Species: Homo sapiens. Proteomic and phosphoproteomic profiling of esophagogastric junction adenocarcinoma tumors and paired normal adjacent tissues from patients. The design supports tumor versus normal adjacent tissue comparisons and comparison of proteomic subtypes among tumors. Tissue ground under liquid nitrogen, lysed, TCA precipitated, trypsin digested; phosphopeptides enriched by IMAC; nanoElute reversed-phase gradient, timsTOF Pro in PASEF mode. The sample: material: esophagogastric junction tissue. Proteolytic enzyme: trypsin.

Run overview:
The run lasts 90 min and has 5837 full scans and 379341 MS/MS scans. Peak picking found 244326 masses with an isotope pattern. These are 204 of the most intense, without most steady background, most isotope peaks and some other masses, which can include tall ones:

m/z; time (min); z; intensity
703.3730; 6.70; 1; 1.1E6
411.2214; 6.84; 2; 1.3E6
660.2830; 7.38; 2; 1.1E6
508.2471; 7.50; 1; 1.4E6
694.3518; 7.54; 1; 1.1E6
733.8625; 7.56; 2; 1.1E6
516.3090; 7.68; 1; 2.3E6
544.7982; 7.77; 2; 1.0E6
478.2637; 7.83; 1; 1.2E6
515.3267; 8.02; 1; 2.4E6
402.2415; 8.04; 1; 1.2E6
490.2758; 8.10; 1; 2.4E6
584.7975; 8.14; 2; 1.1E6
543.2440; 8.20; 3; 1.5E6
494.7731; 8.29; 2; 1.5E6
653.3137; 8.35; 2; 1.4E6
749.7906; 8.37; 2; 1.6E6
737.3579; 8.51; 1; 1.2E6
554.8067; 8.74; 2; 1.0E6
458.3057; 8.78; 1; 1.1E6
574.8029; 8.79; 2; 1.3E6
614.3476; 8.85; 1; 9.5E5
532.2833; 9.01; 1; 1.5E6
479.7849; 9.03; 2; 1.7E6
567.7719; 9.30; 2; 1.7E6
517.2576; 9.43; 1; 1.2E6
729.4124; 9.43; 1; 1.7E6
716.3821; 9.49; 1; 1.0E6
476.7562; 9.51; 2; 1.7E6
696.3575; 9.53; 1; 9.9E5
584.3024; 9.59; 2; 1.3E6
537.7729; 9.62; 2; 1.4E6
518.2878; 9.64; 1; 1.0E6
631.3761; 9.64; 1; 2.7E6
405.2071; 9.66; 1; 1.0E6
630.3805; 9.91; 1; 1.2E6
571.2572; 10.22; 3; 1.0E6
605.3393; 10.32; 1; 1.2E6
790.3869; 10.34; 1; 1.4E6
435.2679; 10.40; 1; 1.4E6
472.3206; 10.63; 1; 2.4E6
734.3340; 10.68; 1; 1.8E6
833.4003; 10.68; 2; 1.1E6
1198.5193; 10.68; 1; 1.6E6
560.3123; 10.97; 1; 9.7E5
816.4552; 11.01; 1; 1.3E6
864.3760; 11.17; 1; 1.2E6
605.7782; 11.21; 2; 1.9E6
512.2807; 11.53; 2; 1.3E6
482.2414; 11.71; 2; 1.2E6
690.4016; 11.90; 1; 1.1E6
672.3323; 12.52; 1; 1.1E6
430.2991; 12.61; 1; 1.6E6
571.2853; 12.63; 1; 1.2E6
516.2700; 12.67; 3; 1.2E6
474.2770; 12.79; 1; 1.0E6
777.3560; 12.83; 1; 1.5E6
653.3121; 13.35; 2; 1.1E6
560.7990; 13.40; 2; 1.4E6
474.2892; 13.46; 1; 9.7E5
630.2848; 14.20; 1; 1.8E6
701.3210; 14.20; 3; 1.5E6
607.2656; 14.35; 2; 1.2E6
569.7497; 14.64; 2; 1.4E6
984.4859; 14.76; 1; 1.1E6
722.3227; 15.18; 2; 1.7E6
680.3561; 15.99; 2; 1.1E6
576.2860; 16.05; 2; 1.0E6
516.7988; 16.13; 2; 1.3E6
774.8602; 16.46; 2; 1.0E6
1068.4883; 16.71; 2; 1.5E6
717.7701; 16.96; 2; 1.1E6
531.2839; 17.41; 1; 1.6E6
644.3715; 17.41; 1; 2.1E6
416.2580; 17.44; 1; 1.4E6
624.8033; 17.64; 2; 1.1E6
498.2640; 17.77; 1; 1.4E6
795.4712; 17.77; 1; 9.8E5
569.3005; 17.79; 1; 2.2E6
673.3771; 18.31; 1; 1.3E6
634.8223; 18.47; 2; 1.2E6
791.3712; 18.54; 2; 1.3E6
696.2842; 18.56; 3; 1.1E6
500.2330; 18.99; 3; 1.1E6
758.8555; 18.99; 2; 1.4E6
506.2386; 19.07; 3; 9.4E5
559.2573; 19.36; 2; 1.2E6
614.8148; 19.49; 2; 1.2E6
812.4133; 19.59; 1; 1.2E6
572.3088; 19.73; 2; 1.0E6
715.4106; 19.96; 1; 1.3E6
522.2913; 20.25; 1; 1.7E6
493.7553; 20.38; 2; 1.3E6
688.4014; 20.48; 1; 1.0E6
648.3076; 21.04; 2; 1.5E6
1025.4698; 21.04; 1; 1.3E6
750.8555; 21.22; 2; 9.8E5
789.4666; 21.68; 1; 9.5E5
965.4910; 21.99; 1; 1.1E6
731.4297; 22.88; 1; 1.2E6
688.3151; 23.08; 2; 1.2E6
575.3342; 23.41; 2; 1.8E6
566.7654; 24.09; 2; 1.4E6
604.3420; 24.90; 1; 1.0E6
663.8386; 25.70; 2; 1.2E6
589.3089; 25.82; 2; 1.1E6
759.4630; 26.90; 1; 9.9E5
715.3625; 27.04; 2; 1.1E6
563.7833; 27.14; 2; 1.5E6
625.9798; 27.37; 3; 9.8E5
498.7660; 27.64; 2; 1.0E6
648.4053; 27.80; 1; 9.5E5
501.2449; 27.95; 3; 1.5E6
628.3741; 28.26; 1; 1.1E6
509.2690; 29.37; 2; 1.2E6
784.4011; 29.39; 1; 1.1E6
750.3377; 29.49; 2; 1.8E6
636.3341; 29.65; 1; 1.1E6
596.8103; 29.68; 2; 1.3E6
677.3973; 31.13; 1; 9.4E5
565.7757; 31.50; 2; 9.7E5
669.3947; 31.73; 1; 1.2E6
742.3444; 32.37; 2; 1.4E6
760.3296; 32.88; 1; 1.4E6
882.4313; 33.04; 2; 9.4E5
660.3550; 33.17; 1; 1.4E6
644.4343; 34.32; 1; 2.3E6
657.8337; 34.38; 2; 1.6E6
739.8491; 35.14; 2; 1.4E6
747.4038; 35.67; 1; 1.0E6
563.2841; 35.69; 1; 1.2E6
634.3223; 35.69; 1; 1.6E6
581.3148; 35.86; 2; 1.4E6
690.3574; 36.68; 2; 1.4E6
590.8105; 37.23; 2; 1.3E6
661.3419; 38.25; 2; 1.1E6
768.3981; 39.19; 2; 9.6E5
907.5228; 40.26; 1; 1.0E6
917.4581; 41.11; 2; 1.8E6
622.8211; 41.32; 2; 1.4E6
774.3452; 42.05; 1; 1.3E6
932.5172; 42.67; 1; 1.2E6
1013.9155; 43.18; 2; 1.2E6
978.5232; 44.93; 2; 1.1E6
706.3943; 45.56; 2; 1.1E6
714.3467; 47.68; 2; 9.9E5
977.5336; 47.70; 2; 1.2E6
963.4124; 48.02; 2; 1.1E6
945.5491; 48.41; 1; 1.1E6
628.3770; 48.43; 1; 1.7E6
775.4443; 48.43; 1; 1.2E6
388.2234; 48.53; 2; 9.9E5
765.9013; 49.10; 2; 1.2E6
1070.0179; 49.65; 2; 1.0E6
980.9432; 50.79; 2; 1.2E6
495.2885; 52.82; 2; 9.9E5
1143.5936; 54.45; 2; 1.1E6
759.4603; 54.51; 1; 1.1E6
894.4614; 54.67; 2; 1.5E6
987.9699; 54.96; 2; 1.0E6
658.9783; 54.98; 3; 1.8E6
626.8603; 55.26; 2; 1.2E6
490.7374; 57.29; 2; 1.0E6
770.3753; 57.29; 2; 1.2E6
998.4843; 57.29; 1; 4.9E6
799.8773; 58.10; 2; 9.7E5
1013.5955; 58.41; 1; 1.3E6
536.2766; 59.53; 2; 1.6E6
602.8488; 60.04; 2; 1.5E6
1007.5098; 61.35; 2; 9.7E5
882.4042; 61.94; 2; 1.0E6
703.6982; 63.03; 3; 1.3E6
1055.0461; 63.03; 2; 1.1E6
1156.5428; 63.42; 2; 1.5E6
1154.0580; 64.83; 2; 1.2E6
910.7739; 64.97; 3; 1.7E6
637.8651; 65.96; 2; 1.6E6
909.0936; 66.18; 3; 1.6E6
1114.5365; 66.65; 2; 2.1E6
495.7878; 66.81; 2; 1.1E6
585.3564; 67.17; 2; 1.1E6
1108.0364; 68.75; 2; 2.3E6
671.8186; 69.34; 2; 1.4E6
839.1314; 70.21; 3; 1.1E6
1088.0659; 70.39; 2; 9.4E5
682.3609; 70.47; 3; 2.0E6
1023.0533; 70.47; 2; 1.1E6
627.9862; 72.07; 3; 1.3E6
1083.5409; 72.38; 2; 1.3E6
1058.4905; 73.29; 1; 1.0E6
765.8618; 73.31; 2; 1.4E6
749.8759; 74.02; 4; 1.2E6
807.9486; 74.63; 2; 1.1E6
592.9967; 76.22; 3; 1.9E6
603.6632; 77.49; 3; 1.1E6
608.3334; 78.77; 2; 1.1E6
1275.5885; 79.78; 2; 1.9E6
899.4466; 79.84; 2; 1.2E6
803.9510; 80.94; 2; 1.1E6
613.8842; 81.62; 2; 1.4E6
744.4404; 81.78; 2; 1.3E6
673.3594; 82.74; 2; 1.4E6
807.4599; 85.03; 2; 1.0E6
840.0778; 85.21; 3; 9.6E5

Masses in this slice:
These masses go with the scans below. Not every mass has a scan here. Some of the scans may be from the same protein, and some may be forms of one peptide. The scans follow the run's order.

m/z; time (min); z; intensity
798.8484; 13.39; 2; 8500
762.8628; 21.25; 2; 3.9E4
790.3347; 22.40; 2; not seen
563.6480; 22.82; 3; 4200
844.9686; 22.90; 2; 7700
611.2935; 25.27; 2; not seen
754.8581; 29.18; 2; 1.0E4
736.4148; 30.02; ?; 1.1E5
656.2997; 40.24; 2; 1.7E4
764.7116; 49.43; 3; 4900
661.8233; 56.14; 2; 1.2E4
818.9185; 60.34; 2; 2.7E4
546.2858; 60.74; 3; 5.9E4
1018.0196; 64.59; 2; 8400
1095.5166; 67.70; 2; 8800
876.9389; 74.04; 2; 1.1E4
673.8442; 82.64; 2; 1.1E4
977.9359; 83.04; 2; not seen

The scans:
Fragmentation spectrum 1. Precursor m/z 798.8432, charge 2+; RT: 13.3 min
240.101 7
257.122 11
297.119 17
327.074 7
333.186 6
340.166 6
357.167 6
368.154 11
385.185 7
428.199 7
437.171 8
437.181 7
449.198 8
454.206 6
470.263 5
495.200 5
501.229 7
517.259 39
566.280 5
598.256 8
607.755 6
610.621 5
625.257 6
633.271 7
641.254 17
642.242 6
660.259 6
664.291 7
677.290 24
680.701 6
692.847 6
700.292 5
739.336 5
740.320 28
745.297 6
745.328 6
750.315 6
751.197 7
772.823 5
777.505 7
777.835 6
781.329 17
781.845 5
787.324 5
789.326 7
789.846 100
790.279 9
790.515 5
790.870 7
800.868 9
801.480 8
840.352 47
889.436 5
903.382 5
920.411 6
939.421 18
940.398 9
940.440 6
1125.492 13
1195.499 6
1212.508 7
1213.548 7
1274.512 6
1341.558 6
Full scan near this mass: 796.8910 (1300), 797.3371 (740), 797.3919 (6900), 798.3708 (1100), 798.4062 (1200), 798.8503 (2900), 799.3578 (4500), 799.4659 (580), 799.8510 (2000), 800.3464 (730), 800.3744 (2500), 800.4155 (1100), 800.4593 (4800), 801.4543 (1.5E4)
Annotation: 240.101 b2-17, 257.122 b2, 297.119 b3-17, 368.154 b4-17, 385.185 b4, 449.198 GEVY internal, 454.206 b5-18, 517.259 y5, 598.256 y11-17^2, 633.271 y12-18^2, 641.254 b7-17, 660.259 y6-17, 677.290 y6, 739.336 b8-18, 740.320 b8-17, 789.846 p-18^2, 840.352 y7, 903.382 b9-17, 920.411 b9, 939.421 y8, 1125.492 y10, 1195.499 y11-17, 1212.508 y11
Possible peptides:
- QQGASGEVYC[Carbamidomethyl]PSGEK (99%)
Source protein: Interferon regulatory factor 2-binding protein 2 (IRF2BP2, Q7Z5L9)

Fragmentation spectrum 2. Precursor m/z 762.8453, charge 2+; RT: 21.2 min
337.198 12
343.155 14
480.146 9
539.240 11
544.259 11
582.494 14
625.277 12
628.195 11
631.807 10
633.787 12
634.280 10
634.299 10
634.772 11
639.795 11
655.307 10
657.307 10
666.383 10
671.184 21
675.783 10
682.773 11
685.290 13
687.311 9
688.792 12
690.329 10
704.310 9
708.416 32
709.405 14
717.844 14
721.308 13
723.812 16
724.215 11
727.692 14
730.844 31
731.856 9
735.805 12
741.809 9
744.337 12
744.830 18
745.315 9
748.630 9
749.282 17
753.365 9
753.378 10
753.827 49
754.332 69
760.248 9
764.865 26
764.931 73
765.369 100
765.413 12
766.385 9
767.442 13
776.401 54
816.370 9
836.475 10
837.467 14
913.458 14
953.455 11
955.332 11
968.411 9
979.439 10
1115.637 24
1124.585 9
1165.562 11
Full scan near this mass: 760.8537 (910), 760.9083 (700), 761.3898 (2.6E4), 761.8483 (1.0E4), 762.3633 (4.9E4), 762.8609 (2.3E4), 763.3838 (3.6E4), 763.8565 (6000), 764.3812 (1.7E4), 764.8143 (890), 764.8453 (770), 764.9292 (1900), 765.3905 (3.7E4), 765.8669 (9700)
Annotation: 675.783 b11^2, 685.290 b6-64, 749.282 b6, 754.332 p-17^2, 776.401 y6, 913.458 y7
Possible peptides:
- M[Oxidation]TFSEHPYNNLR (90%)
Source protein: Cyclin-dependent kinase 11A (CDK11A, Q9UQ88) (or a close relative)

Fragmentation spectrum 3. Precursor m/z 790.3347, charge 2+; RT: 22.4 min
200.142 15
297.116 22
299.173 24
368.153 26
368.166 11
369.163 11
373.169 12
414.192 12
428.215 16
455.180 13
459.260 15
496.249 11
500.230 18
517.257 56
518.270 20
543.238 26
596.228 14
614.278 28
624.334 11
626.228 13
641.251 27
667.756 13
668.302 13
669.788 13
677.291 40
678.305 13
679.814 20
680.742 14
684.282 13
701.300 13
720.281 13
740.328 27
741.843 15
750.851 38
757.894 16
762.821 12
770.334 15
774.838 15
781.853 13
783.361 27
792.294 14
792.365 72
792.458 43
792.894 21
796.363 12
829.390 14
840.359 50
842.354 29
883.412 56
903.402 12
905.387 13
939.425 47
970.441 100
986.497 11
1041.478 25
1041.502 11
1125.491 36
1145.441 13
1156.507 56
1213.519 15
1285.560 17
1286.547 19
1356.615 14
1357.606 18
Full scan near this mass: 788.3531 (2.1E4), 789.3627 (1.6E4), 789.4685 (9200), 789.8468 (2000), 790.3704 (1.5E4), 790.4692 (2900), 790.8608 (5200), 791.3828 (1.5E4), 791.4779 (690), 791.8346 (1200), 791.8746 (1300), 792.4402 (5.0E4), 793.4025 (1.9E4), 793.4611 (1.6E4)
Relative to scan 1, the neutral mass is about 17.02 Da lighter. The peaks in common include scan 1's y5, y6, y7, y8 and y10. Shifted by that mass: scan 1's b9 to 903.402.
Annotation: 297.116 b3, 368.153 b4, 373.169 SGEV internal, 455.180 b5, 500.230 y5-17, 517.257 y5, 641.251 b7, 677.291 y6, 740.328 b8, 840.359 y7, 903.402 b9, 939.425 y8, 1125.491 y10
Possible peptides:
- [Gln->pyro-Glu]-QQGASGEVYC[Carbamidomethyl]PSGEK (99%)
Source protein: Interferon regulatory factor 2-binding protein 2 (IRF2BP2, Q7Z5L9)

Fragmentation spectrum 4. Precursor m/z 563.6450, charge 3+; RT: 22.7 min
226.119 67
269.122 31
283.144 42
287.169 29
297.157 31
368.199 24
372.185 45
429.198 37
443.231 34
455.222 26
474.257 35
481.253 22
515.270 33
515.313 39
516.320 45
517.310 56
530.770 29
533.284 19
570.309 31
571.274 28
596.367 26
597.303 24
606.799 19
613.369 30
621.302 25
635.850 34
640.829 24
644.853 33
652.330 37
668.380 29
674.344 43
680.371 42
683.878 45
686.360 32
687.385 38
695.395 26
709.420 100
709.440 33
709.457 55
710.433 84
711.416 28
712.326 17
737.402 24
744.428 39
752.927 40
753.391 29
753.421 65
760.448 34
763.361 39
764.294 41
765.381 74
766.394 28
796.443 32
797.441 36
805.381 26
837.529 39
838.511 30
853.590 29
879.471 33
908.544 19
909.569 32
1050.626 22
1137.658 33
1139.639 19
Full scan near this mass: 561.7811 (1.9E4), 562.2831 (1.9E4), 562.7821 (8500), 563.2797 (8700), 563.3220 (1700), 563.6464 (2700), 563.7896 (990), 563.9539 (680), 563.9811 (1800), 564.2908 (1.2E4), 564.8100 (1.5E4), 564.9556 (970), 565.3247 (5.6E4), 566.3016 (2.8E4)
Annotation: 226.119 PGA internal, 287.169 y3-18, 297.157 PGAA internal, 455.222 PGAAAS internal, 515.313 y5, 517.310 y11-17^2, 530.770 b13-17^2, 621.302 b8-18, 683.878 b16-18^2, 695.395 y16-18^2, 709.420 y7, 744.428 y17-17^2, 752.927 y17^2, 763.361 b10-18, 837.529 y8, 908.544 y9, 1050.626 y11, 1137.658 y12
Possible peptides:
- SPPGAAASAAAKPPPLSAK (90%)
Source protein: Interferon regulatory factor 2-binding protein 2 (IRF2BP2, Q7Z5L9)

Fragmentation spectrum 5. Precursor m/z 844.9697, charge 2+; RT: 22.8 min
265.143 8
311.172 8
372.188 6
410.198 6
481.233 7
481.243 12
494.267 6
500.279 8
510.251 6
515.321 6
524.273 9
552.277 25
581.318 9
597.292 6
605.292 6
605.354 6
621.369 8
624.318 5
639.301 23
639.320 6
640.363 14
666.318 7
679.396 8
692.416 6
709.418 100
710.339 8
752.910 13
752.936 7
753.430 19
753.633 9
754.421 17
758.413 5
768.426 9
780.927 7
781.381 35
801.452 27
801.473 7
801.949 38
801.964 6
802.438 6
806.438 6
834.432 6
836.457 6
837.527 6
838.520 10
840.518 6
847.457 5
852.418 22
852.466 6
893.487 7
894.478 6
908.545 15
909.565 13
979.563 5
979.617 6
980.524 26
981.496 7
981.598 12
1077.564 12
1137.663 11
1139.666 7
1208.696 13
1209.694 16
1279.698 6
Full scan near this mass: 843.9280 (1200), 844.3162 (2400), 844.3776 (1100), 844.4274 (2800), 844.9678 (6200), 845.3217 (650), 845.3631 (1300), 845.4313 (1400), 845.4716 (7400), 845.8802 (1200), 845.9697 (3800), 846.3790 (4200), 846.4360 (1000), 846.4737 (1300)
Same neutral mass as scan 4, at another charge and at about the same time. The peaks in common include that scan's y5, y7, y8, y9, y12 and y17^2.
Annotation: 410.198 b5, 481.243 b6, 515.321 y5, 552.277 b7, 639.301 b8, 640.363 y14^2, 709.418 y7, 710.339 b9, 752.936 y17^2, 781.381 b10, 801.452 y18^2, 801.949 y18^2+i, 836.457 p-17^2, 837.527 y8, 852.418 b11, 908.545 y9, 980.524 b12, 1077.564 b13, 1137.663 y12, 1208.696 y13, 1209.694 y13+i
Possible peptides:
- SPPGAAASAAAKPPPLSAK (99%)
Source protein: Interferon regulatory factor 2-binding protein 2 (IRF2BP2, Q7Z5L9)

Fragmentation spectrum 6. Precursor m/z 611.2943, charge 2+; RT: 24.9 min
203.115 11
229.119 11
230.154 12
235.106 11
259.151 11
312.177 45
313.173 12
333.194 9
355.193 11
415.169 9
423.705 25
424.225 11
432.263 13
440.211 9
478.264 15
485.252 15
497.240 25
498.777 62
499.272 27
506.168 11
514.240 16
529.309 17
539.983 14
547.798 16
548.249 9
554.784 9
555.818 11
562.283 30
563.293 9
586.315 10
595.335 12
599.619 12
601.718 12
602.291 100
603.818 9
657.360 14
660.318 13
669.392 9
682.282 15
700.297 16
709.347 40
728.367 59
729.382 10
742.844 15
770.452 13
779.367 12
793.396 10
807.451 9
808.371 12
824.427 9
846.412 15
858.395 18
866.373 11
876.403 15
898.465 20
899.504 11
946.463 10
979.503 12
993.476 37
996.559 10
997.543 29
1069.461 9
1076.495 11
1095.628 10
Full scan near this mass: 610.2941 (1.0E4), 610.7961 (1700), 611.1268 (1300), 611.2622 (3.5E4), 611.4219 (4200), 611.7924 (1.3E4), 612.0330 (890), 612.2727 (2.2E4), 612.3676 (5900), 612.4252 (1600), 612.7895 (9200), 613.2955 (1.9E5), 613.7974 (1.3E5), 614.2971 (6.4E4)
Annotation: 229.119 b2, 423.705 y7^2, 497.240 y8^2, 562.283 y5, 602.291 p-18^2, 660.318 b5, 709.347 y6, 846.412 y7, 858.395 b7-17, 993.476 y8
Possible peptides:
- EVFHFSQAEK (90%)
Source protein: E3 ubiquitin-protein transferase MAEA (MAEA, Q7L5Y9)

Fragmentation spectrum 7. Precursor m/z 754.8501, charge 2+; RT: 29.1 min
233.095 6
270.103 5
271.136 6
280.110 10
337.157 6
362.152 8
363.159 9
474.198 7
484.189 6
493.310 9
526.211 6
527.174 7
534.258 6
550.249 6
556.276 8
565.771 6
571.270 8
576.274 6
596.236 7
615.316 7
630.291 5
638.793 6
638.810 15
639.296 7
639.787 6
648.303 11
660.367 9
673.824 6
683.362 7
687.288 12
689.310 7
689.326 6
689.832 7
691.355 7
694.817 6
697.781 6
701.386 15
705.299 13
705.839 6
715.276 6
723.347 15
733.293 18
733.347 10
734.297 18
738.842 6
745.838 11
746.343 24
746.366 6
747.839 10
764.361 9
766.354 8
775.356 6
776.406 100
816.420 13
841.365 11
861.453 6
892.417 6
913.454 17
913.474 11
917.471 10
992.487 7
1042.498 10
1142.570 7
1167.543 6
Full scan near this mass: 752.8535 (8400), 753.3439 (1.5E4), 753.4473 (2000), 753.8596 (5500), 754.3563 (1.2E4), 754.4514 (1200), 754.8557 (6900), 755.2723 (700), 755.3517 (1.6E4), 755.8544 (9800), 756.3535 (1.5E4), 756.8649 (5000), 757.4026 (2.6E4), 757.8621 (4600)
Against scan 2, this peptide measures about 15.99 Da lighter. Shared peaks include scan 2's y6 and y7. Moved by the same mass: that scan's b6 to 733.293.
Annotation: 233.095 b2, 362.152 b3-18, 556.276 y9-18^2, 596.236 b5, 630.291 y10-17^2, 638.810 y10^2, 689.326 y11^2, 689.832 y11^2+i, 705.299 a6, 715.276 b6-18, 733.293 b6, 745.838 p-18^2, 746.343 p-17^2, 776.406 y6, 913.454 y7, 1042.498 y8
Possible peptides:
- MTFSEHPYNNLR (90%)
Source protein: Cyclin-dependent kinase 11A (CDK11A, Q9UQ88) (or a close relative)

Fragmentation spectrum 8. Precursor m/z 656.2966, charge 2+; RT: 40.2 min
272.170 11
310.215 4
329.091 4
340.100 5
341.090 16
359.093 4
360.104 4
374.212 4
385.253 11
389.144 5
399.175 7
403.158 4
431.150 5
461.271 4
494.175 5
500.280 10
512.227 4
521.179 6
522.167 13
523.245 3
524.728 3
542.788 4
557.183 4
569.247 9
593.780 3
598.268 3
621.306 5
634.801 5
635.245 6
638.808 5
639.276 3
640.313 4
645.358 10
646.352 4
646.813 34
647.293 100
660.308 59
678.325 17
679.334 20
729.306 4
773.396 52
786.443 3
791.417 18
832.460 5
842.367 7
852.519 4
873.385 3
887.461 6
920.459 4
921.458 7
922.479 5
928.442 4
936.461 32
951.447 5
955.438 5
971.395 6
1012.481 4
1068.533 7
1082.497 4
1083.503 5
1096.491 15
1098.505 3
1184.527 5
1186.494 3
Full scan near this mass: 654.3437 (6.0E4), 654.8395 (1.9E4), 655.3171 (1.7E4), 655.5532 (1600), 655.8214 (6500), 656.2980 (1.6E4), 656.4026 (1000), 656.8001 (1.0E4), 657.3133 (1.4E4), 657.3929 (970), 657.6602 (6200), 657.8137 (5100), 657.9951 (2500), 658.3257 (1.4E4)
Annotation: 272.170 y2, 359.093 b3-17, 385.253 y3, 389.144 LC[Carbamidomethyl]D internal, 500.280 y4, 521.179 b4-18, 522.167 b4-17, 635.245 b5-17, 647.293 p-18^2, 660.308 y5, 773.396 y6, 936.461 y7, 1096.491 y8
Possible peptides:
- QSC[Carbamidomethyl]YLC[Carbamidomethyl]DLPR (99%)
Source protein: Interferon regulatory factor 2-binding protein 2 (IRF2BP2, Q7Z5L9) (or a close relative)

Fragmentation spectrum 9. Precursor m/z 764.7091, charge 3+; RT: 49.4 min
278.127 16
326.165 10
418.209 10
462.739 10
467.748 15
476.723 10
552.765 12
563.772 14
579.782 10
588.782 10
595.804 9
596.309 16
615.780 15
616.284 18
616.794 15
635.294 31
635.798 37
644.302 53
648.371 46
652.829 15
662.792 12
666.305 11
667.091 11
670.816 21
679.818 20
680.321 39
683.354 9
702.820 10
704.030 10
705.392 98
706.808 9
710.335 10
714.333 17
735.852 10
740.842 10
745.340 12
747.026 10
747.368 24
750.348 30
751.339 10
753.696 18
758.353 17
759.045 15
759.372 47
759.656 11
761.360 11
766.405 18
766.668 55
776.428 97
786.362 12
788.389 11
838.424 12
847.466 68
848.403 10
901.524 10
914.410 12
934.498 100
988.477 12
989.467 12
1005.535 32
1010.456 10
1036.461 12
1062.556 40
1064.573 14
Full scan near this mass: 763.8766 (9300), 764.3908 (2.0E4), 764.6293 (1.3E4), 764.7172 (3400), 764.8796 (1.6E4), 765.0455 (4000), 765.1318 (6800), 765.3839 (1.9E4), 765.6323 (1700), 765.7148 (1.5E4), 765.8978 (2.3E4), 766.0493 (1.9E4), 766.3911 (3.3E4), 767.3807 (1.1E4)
Annotation: 467.748 y10^2, 595.804 y13^2, 635.294 b12-18^2, 635.798 b12-18^2+i, 644.302 b12^2, 648.371 y6, 652.829 y14^2, 670.816 b13-18^2, 679.818 b13^2, 705.392 y7, 714.333 b14-18^2, 750.348 b15-17^2, 776.428 y8, 847.466 y9, 934.498 y10, 988.477 b9, 1005.535 y11, 1062.556 y12
Possible peptides:
- ETGFHLTTTNQGASAAGPGFSLK (90%)
Source protein: Cyclin-dependent kinase 11A (CDK11A, Q9UQ88) (or a close relative)

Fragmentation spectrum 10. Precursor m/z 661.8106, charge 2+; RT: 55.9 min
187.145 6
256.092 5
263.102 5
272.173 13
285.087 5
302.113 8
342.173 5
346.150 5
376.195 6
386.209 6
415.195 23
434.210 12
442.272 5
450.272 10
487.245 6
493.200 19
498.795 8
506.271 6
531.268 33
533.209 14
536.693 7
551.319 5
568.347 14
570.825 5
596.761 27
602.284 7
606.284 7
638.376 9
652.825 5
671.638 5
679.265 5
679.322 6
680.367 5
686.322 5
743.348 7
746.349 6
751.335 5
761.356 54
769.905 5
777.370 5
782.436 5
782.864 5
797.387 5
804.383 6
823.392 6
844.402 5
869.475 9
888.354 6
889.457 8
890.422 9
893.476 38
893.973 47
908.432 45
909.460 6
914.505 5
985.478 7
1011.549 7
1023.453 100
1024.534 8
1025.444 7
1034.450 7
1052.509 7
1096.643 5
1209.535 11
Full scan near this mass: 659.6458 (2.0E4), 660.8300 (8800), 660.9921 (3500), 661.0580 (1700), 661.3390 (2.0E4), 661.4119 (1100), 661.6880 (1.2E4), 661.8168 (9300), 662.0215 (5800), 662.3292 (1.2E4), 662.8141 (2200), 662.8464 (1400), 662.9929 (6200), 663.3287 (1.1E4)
Annotation: 263.102 DF internal, 272.173 a2, 302.113 WD internal, 415.195 b3, 434.210 y3, 531.268 y4, 596.761 y9-17^2, 743.348 y6-18, 761.356 y6, 890.422 y7-18, 908.432 y7, 1023.453 y8, 1209.535 y9
Possible peptides:
- IWDFTEPVC[Carbamidomethyl]R (99%)
Source protein: Interferon regulatory factor 2-binding protein 2 (IRF2BP2, Q7Z5L9)

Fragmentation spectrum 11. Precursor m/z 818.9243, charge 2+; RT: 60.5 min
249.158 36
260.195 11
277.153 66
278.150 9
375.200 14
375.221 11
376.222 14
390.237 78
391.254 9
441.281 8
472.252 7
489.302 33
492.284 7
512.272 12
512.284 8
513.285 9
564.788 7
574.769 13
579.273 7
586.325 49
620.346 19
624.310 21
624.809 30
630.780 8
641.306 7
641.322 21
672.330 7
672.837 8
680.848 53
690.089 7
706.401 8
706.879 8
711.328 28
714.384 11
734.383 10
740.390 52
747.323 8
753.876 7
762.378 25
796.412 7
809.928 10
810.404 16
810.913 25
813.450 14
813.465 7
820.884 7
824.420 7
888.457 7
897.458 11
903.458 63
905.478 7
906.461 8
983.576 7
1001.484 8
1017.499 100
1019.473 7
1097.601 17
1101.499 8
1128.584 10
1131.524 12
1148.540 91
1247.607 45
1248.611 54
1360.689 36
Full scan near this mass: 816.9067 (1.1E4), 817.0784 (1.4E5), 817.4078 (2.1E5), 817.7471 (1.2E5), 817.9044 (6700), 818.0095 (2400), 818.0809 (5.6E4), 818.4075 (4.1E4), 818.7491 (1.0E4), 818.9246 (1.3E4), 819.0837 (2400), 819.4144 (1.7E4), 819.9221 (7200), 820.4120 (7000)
Annotation: 249.158 a2, 260.195 y2, 277.153 b2, 375.221 y3, 376.222 YIV internal, 390.237 b3, 489.302 b4, 512.284 y4, 574.769 y9^2, 620.346 b5, 624.310 y10^2, 624.809 y10^2+i, 641.322 y5, 672.330 y11-17^2, 672.837 y11-17^2+i, 680.848 y11^2, 734.383 b6, 740.390 y6, 753.876 y12-17^2, 762.378 y12^2, 809.928 p-18^2, 810.404 p-17^2, 810.913 p-17^2+i, 897.458 b7, 903.458 y7, 1017.499 y8, 1131.524 y9-17, 1148.540 y9, 1247.607 y10, 1248.611 y10+i, 1360.689 y11
Possible peptides:
- IYIVMNYVEHDLK (99%)
Source protein: Cyclin-dependent kinase 11A (CDK11A, Q9UQ88) (or a close relative)

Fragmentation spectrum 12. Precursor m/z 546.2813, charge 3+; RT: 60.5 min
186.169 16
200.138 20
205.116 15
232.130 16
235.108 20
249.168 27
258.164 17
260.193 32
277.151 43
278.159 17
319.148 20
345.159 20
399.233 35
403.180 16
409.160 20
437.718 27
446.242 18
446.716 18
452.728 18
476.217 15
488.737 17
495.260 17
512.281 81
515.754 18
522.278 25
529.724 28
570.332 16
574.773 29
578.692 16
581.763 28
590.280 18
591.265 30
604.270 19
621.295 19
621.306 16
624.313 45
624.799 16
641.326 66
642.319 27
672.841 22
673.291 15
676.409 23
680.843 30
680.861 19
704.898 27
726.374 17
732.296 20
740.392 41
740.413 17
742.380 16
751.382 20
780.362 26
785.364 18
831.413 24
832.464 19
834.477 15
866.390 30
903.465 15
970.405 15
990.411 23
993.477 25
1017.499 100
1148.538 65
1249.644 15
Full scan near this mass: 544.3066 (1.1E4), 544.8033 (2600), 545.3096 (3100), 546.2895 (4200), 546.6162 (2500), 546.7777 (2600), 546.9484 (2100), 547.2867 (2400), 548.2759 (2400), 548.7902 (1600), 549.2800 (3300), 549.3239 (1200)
The same neutral mass as scan 11, in a different charge state and at about the same time. Shared peaks include scan 11's y5, y6, y7, y8, y9, y9^2, y10^2 and y11^2.
Annotation: 260.193 y2, 277.151 b2, 345.159 VMN internal, 495.260 y4-17, 512.281 y4, 574.773 y9^2, 624.313 y10^2, 641.326 y5, 680.843 y11^2, 740.392 y6, 903.465 y7, 1017.499 y8, 1148.538 y9
Possible peptides:
- IYIVMNYVEHDLK (99%)
Source protein: Cyclin-dependent kinase 11A (CDK11A, Q9UQ88) (or a close relative)

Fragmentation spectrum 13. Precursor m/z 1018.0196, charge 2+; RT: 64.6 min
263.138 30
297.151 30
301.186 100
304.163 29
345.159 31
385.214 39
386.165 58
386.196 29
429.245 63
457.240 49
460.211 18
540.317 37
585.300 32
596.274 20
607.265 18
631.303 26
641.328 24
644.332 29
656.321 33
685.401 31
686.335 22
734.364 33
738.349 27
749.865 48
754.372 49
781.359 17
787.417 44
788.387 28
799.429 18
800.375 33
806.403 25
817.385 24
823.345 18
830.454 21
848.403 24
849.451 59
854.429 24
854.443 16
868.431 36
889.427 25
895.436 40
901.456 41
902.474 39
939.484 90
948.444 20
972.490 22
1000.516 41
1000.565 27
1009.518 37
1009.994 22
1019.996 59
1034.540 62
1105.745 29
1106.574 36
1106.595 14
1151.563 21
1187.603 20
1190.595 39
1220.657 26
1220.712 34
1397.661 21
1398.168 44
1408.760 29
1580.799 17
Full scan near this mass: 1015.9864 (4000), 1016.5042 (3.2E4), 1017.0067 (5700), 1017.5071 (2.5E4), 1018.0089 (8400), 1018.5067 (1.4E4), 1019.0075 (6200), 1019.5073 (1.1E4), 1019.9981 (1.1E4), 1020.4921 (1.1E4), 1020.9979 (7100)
Annotation: 301.186 y3, 429.245 a5, 457.240 b5, 540.317 y5-17, 631.303 b7, 685.401 y6, 817.385 b8, 1009.518 p-17^2, 1034.540 y8
Possible peptides:
- ASQGISSWLAWYQQKPGK (90%)
Source protein: Immunoglobulin kappa variable 1D-12 (IGKV1D-12, P01611) (or a close relative)

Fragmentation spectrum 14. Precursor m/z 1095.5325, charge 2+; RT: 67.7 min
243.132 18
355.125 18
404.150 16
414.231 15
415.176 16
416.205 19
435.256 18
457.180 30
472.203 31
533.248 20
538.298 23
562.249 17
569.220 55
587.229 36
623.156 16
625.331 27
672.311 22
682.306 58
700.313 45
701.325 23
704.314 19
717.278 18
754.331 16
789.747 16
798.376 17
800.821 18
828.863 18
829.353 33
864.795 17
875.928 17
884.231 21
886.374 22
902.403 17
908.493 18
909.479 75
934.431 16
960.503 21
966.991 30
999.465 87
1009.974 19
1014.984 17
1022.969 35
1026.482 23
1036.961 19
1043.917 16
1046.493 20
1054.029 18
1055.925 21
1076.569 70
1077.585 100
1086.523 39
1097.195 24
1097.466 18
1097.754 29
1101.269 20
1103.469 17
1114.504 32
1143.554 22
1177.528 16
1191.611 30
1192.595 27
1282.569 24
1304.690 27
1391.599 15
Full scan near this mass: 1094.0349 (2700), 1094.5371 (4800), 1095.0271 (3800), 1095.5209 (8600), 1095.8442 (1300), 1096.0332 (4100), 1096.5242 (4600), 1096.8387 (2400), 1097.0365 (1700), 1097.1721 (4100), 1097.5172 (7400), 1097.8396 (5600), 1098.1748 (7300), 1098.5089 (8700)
Annotation: 243.132 IE internal, 355.125 b3-18, 472.203 b4, 538.298 y5, 569.220 b5-18, 587.229 b5, 625.331 y6, 682.306 b6-18, 700.313 b6, 829.353 b7, 886.374 b8, 908.493 y9, 909.479 y18^2, 999.465 b9, 1076.569 y11, 1086.523 p-18^2, 1097.466 b10-17, 1114.504 b10, 1191.611 y12, 1282.569 b12, 1304.690 y13
Possible peptides:
- EENVDIEGLDPAPSVSALTPH (99%)
Source protein: Vacuolar protein sorting-associated protein 72 homolog (VPS72, Q15906)

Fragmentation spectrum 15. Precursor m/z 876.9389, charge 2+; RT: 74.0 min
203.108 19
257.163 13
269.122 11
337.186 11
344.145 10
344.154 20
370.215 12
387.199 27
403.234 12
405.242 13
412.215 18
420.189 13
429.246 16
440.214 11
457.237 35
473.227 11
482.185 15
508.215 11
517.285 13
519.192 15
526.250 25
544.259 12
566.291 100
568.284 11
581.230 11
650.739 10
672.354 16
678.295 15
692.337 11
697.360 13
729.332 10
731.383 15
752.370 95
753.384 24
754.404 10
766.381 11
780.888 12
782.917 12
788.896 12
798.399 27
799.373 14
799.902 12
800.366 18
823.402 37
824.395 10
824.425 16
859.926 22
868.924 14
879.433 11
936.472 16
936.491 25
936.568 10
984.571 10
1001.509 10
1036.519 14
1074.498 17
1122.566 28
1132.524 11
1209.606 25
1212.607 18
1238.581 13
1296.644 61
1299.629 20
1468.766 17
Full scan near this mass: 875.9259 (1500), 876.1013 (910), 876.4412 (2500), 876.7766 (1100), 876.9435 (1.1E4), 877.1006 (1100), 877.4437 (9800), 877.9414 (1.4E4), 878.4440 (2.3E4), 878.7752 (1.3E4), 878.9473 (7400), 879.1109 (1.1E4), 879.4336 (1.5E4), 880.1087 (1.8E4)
Compared with scan 13, this peptide measures about 282.16 Da lighter. The peaks in common include that scan's b5. Moved by the same mass: scan 13's y6 to 403.234 (y3 here), y8 to 752.370 (y5 here).
Annotation: 269.122 b3-18, 344.154 b4, 387.199 SWL internal, 403.234 y3, 420.189 YQQ internal, 429.246 a5, 440.214 b5-17, 457.237 b5, 566.291 y4, 752.370 y5, 788.896 y13-18^2, 799.373 b8-18, 800.366 b8-17, 823.402 y6, 936.491 y7, 1001.509 b10, 1122.566 y8, 1209.606 y9, 1296.644 y10
Possible peptides:
- ASQGISSWLAWYQQK (99%)
Source protein: Immunoglobulin kappa variable 1D-12 (IGKV1D-12, P01611) (or a close relative)

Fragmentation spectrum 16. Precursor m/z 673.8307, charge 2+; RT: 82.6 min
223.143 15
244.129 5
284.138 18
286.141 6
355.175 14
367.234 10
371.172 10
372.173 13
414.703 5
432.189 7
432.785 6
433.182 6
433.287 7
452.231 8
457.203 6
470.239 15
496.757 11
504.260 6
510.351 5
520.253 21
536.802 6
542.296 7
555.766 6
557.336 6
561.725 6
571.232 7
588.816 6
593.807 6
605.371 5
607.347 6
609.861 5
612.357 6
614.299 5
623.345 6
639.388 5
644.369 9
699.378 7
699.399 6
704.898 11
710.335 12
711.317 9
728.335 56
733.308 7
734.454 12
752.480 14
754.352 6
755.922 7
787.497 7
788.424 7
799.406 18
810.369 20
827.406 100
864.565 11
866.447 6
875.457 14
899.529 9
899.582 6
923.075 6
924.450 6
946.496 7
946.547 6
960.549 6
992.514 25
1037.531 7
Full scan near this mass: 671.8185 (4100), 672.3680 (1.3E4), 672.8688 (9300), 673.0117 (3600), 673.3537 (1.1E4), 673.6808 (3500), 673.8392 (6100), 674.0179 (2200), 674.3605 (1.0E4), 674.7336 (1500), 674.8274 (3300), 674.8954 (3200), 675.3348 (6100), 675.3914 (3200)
Annotation: 244.129 VGS internal, 355.175 PWA internal, 367.234 PLVG internal, 371.172 b3, 452.231 b4-18, 470.239 b4, 520.253 y4, 614.299 b6, 710.335 b7-18, 711.317 b7-17, 728.335 b7, 799.406 a8, 810.369 b8-17, 827.406 b8, 924.450 b9
Possible peptides:
- C[Carbamidomethyl]PLVGSNVPWAF (99%)
Source protein: Interferon regulatory factor 2-binding protein 2 (IRF2BP2, Q7Z5L9) (or a close relative)

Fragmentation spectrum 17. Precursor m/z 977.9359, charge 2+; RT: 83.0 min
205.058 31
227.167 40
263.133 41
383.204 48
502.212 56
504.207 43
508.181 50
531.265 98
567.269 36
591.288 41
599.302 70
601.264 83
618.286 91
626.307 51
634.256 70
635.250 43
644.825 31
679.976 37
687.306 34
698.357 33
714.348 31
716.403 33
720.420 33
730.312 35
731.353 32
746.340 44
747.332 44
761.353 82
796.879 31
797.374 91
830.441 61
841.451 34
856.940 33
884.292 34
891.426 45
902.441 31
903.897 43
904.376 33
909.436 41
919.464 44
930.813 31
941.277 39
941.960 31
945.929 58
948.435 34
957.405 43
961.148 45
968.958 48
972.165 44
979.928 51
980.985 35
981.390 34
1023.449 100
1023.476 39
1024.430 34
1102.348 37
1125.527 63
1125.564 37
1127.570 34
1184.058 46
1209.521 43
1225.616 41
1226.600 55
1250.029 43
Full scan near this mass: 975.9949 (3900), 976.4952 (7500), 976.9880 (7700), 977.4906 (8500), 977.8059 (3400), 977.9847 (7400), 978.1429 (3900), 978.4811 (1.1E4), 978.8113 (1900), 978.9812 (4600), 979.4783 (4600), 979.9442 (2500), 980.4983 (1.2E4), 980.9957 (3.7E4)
Annotation: 531.265 y4, 761.353 y6, 903.897 y14-17^2, 945.929 p-64^2, 1023.449 y8, 1209.521 y9
Possible peptides:
- MPWAM[Oxidation]IWDFTEPVC[Carbamidomethyl]R (45%)
- M[Oxidation]PWAMIWDFTEPVC[Carbamidomethyl]R (40%)
Same sequence; the site is what is uncertain.
Source protein: Interferon regulatory factor 2-binding protein 2 (IRF2BP2, Q7Z5L9)

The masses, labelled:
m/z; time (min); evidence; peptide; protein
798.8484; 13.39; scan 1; QQGASGEVYC[Carbamidomethyl]PSGEK; IRF2BP2
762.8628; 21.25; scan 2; M[Oxidation]TFSEHPYNNLR; CDK11A (or a close relative)
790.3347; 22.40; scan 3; [Gln->pyro-Glu]-QQGASGEVYC[Carbamidomethyl]PSGEK; IRF2BP2
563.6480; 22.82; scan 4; SPPGAAASAAAKPPPLSAK; IRF2BP2
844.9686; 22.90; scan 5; SPPGAAASAAAKPPPLSAK; IRF2BP2
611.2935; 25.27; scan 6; EVFHFSQAEK; MAEA
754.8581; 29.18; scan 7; MTFSEHPYNNLR; CDK11A (or a close relative)
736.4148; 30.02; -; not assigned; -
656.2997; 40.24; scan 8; QSC[Carbamidomethyl]YLC[Carbamidomethyl]DLPR; IRF2BP2 (or a close relative)
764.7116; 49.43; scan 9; ETGFHLTTTNQGASAAGPGFSLK; CDK11A (or a close relative)
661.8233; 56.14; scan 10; IWDFTEPVC[Carbamidomethyl]R; IRF2BP2
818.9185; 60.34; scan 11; IYIVMNYVEHDLK; CDK11A (or a close relative)
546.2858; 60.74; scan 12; IYIVMNYVEHDLK; CDK11A (or a close relative)
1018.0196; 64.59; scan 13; ASQGISSWLAWYQQKPGK; IGKV1D-12 (or a close relative)
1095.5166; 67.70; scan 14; EENVDIEGLDPAPSVSALTPH; VPS72
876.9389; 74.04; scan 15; ASQGISSWLAWYQQK; IGKV1D-12 (or a close relative)
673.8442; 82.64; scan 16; C[Carbamidomethyl]PLVGSNVPWAF; IRF2BP2 (or a close relative)
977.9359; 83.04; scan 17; MPWAM[Oxidation]IWDFTEPVC[Carbamidomethyl]R (site uncertain); IRF2BP2

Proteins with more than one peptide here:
- Scans 1, 3, 4, 5, 8, 10, 16 and 17: 6 peptides of Interferon regulatory factor 2-binding protein 2 (IRF2BP2, Q7Z5L9). These scans cover residues 14-38, 71-89 and 540-566 of its 587 residues. 2 of the peptides could also come from a close relative.
- Scans 2, 7, 9, 11 and 12: 3 peptides of Cyclin-dependent kinase 11A (CDK11A, Q9UQ88). These scans cover residues 500-512, 662-673 and 760-782 of its 783 residues. Each could also come from a close relative.
- Scans 13 and 15: 2 peptides of Immunoglobulin kappa variable 1D-12 (IGKV1D-12, P01611). These scans cover residues 47-64 of its 117 residues. Each could also come from a close relative.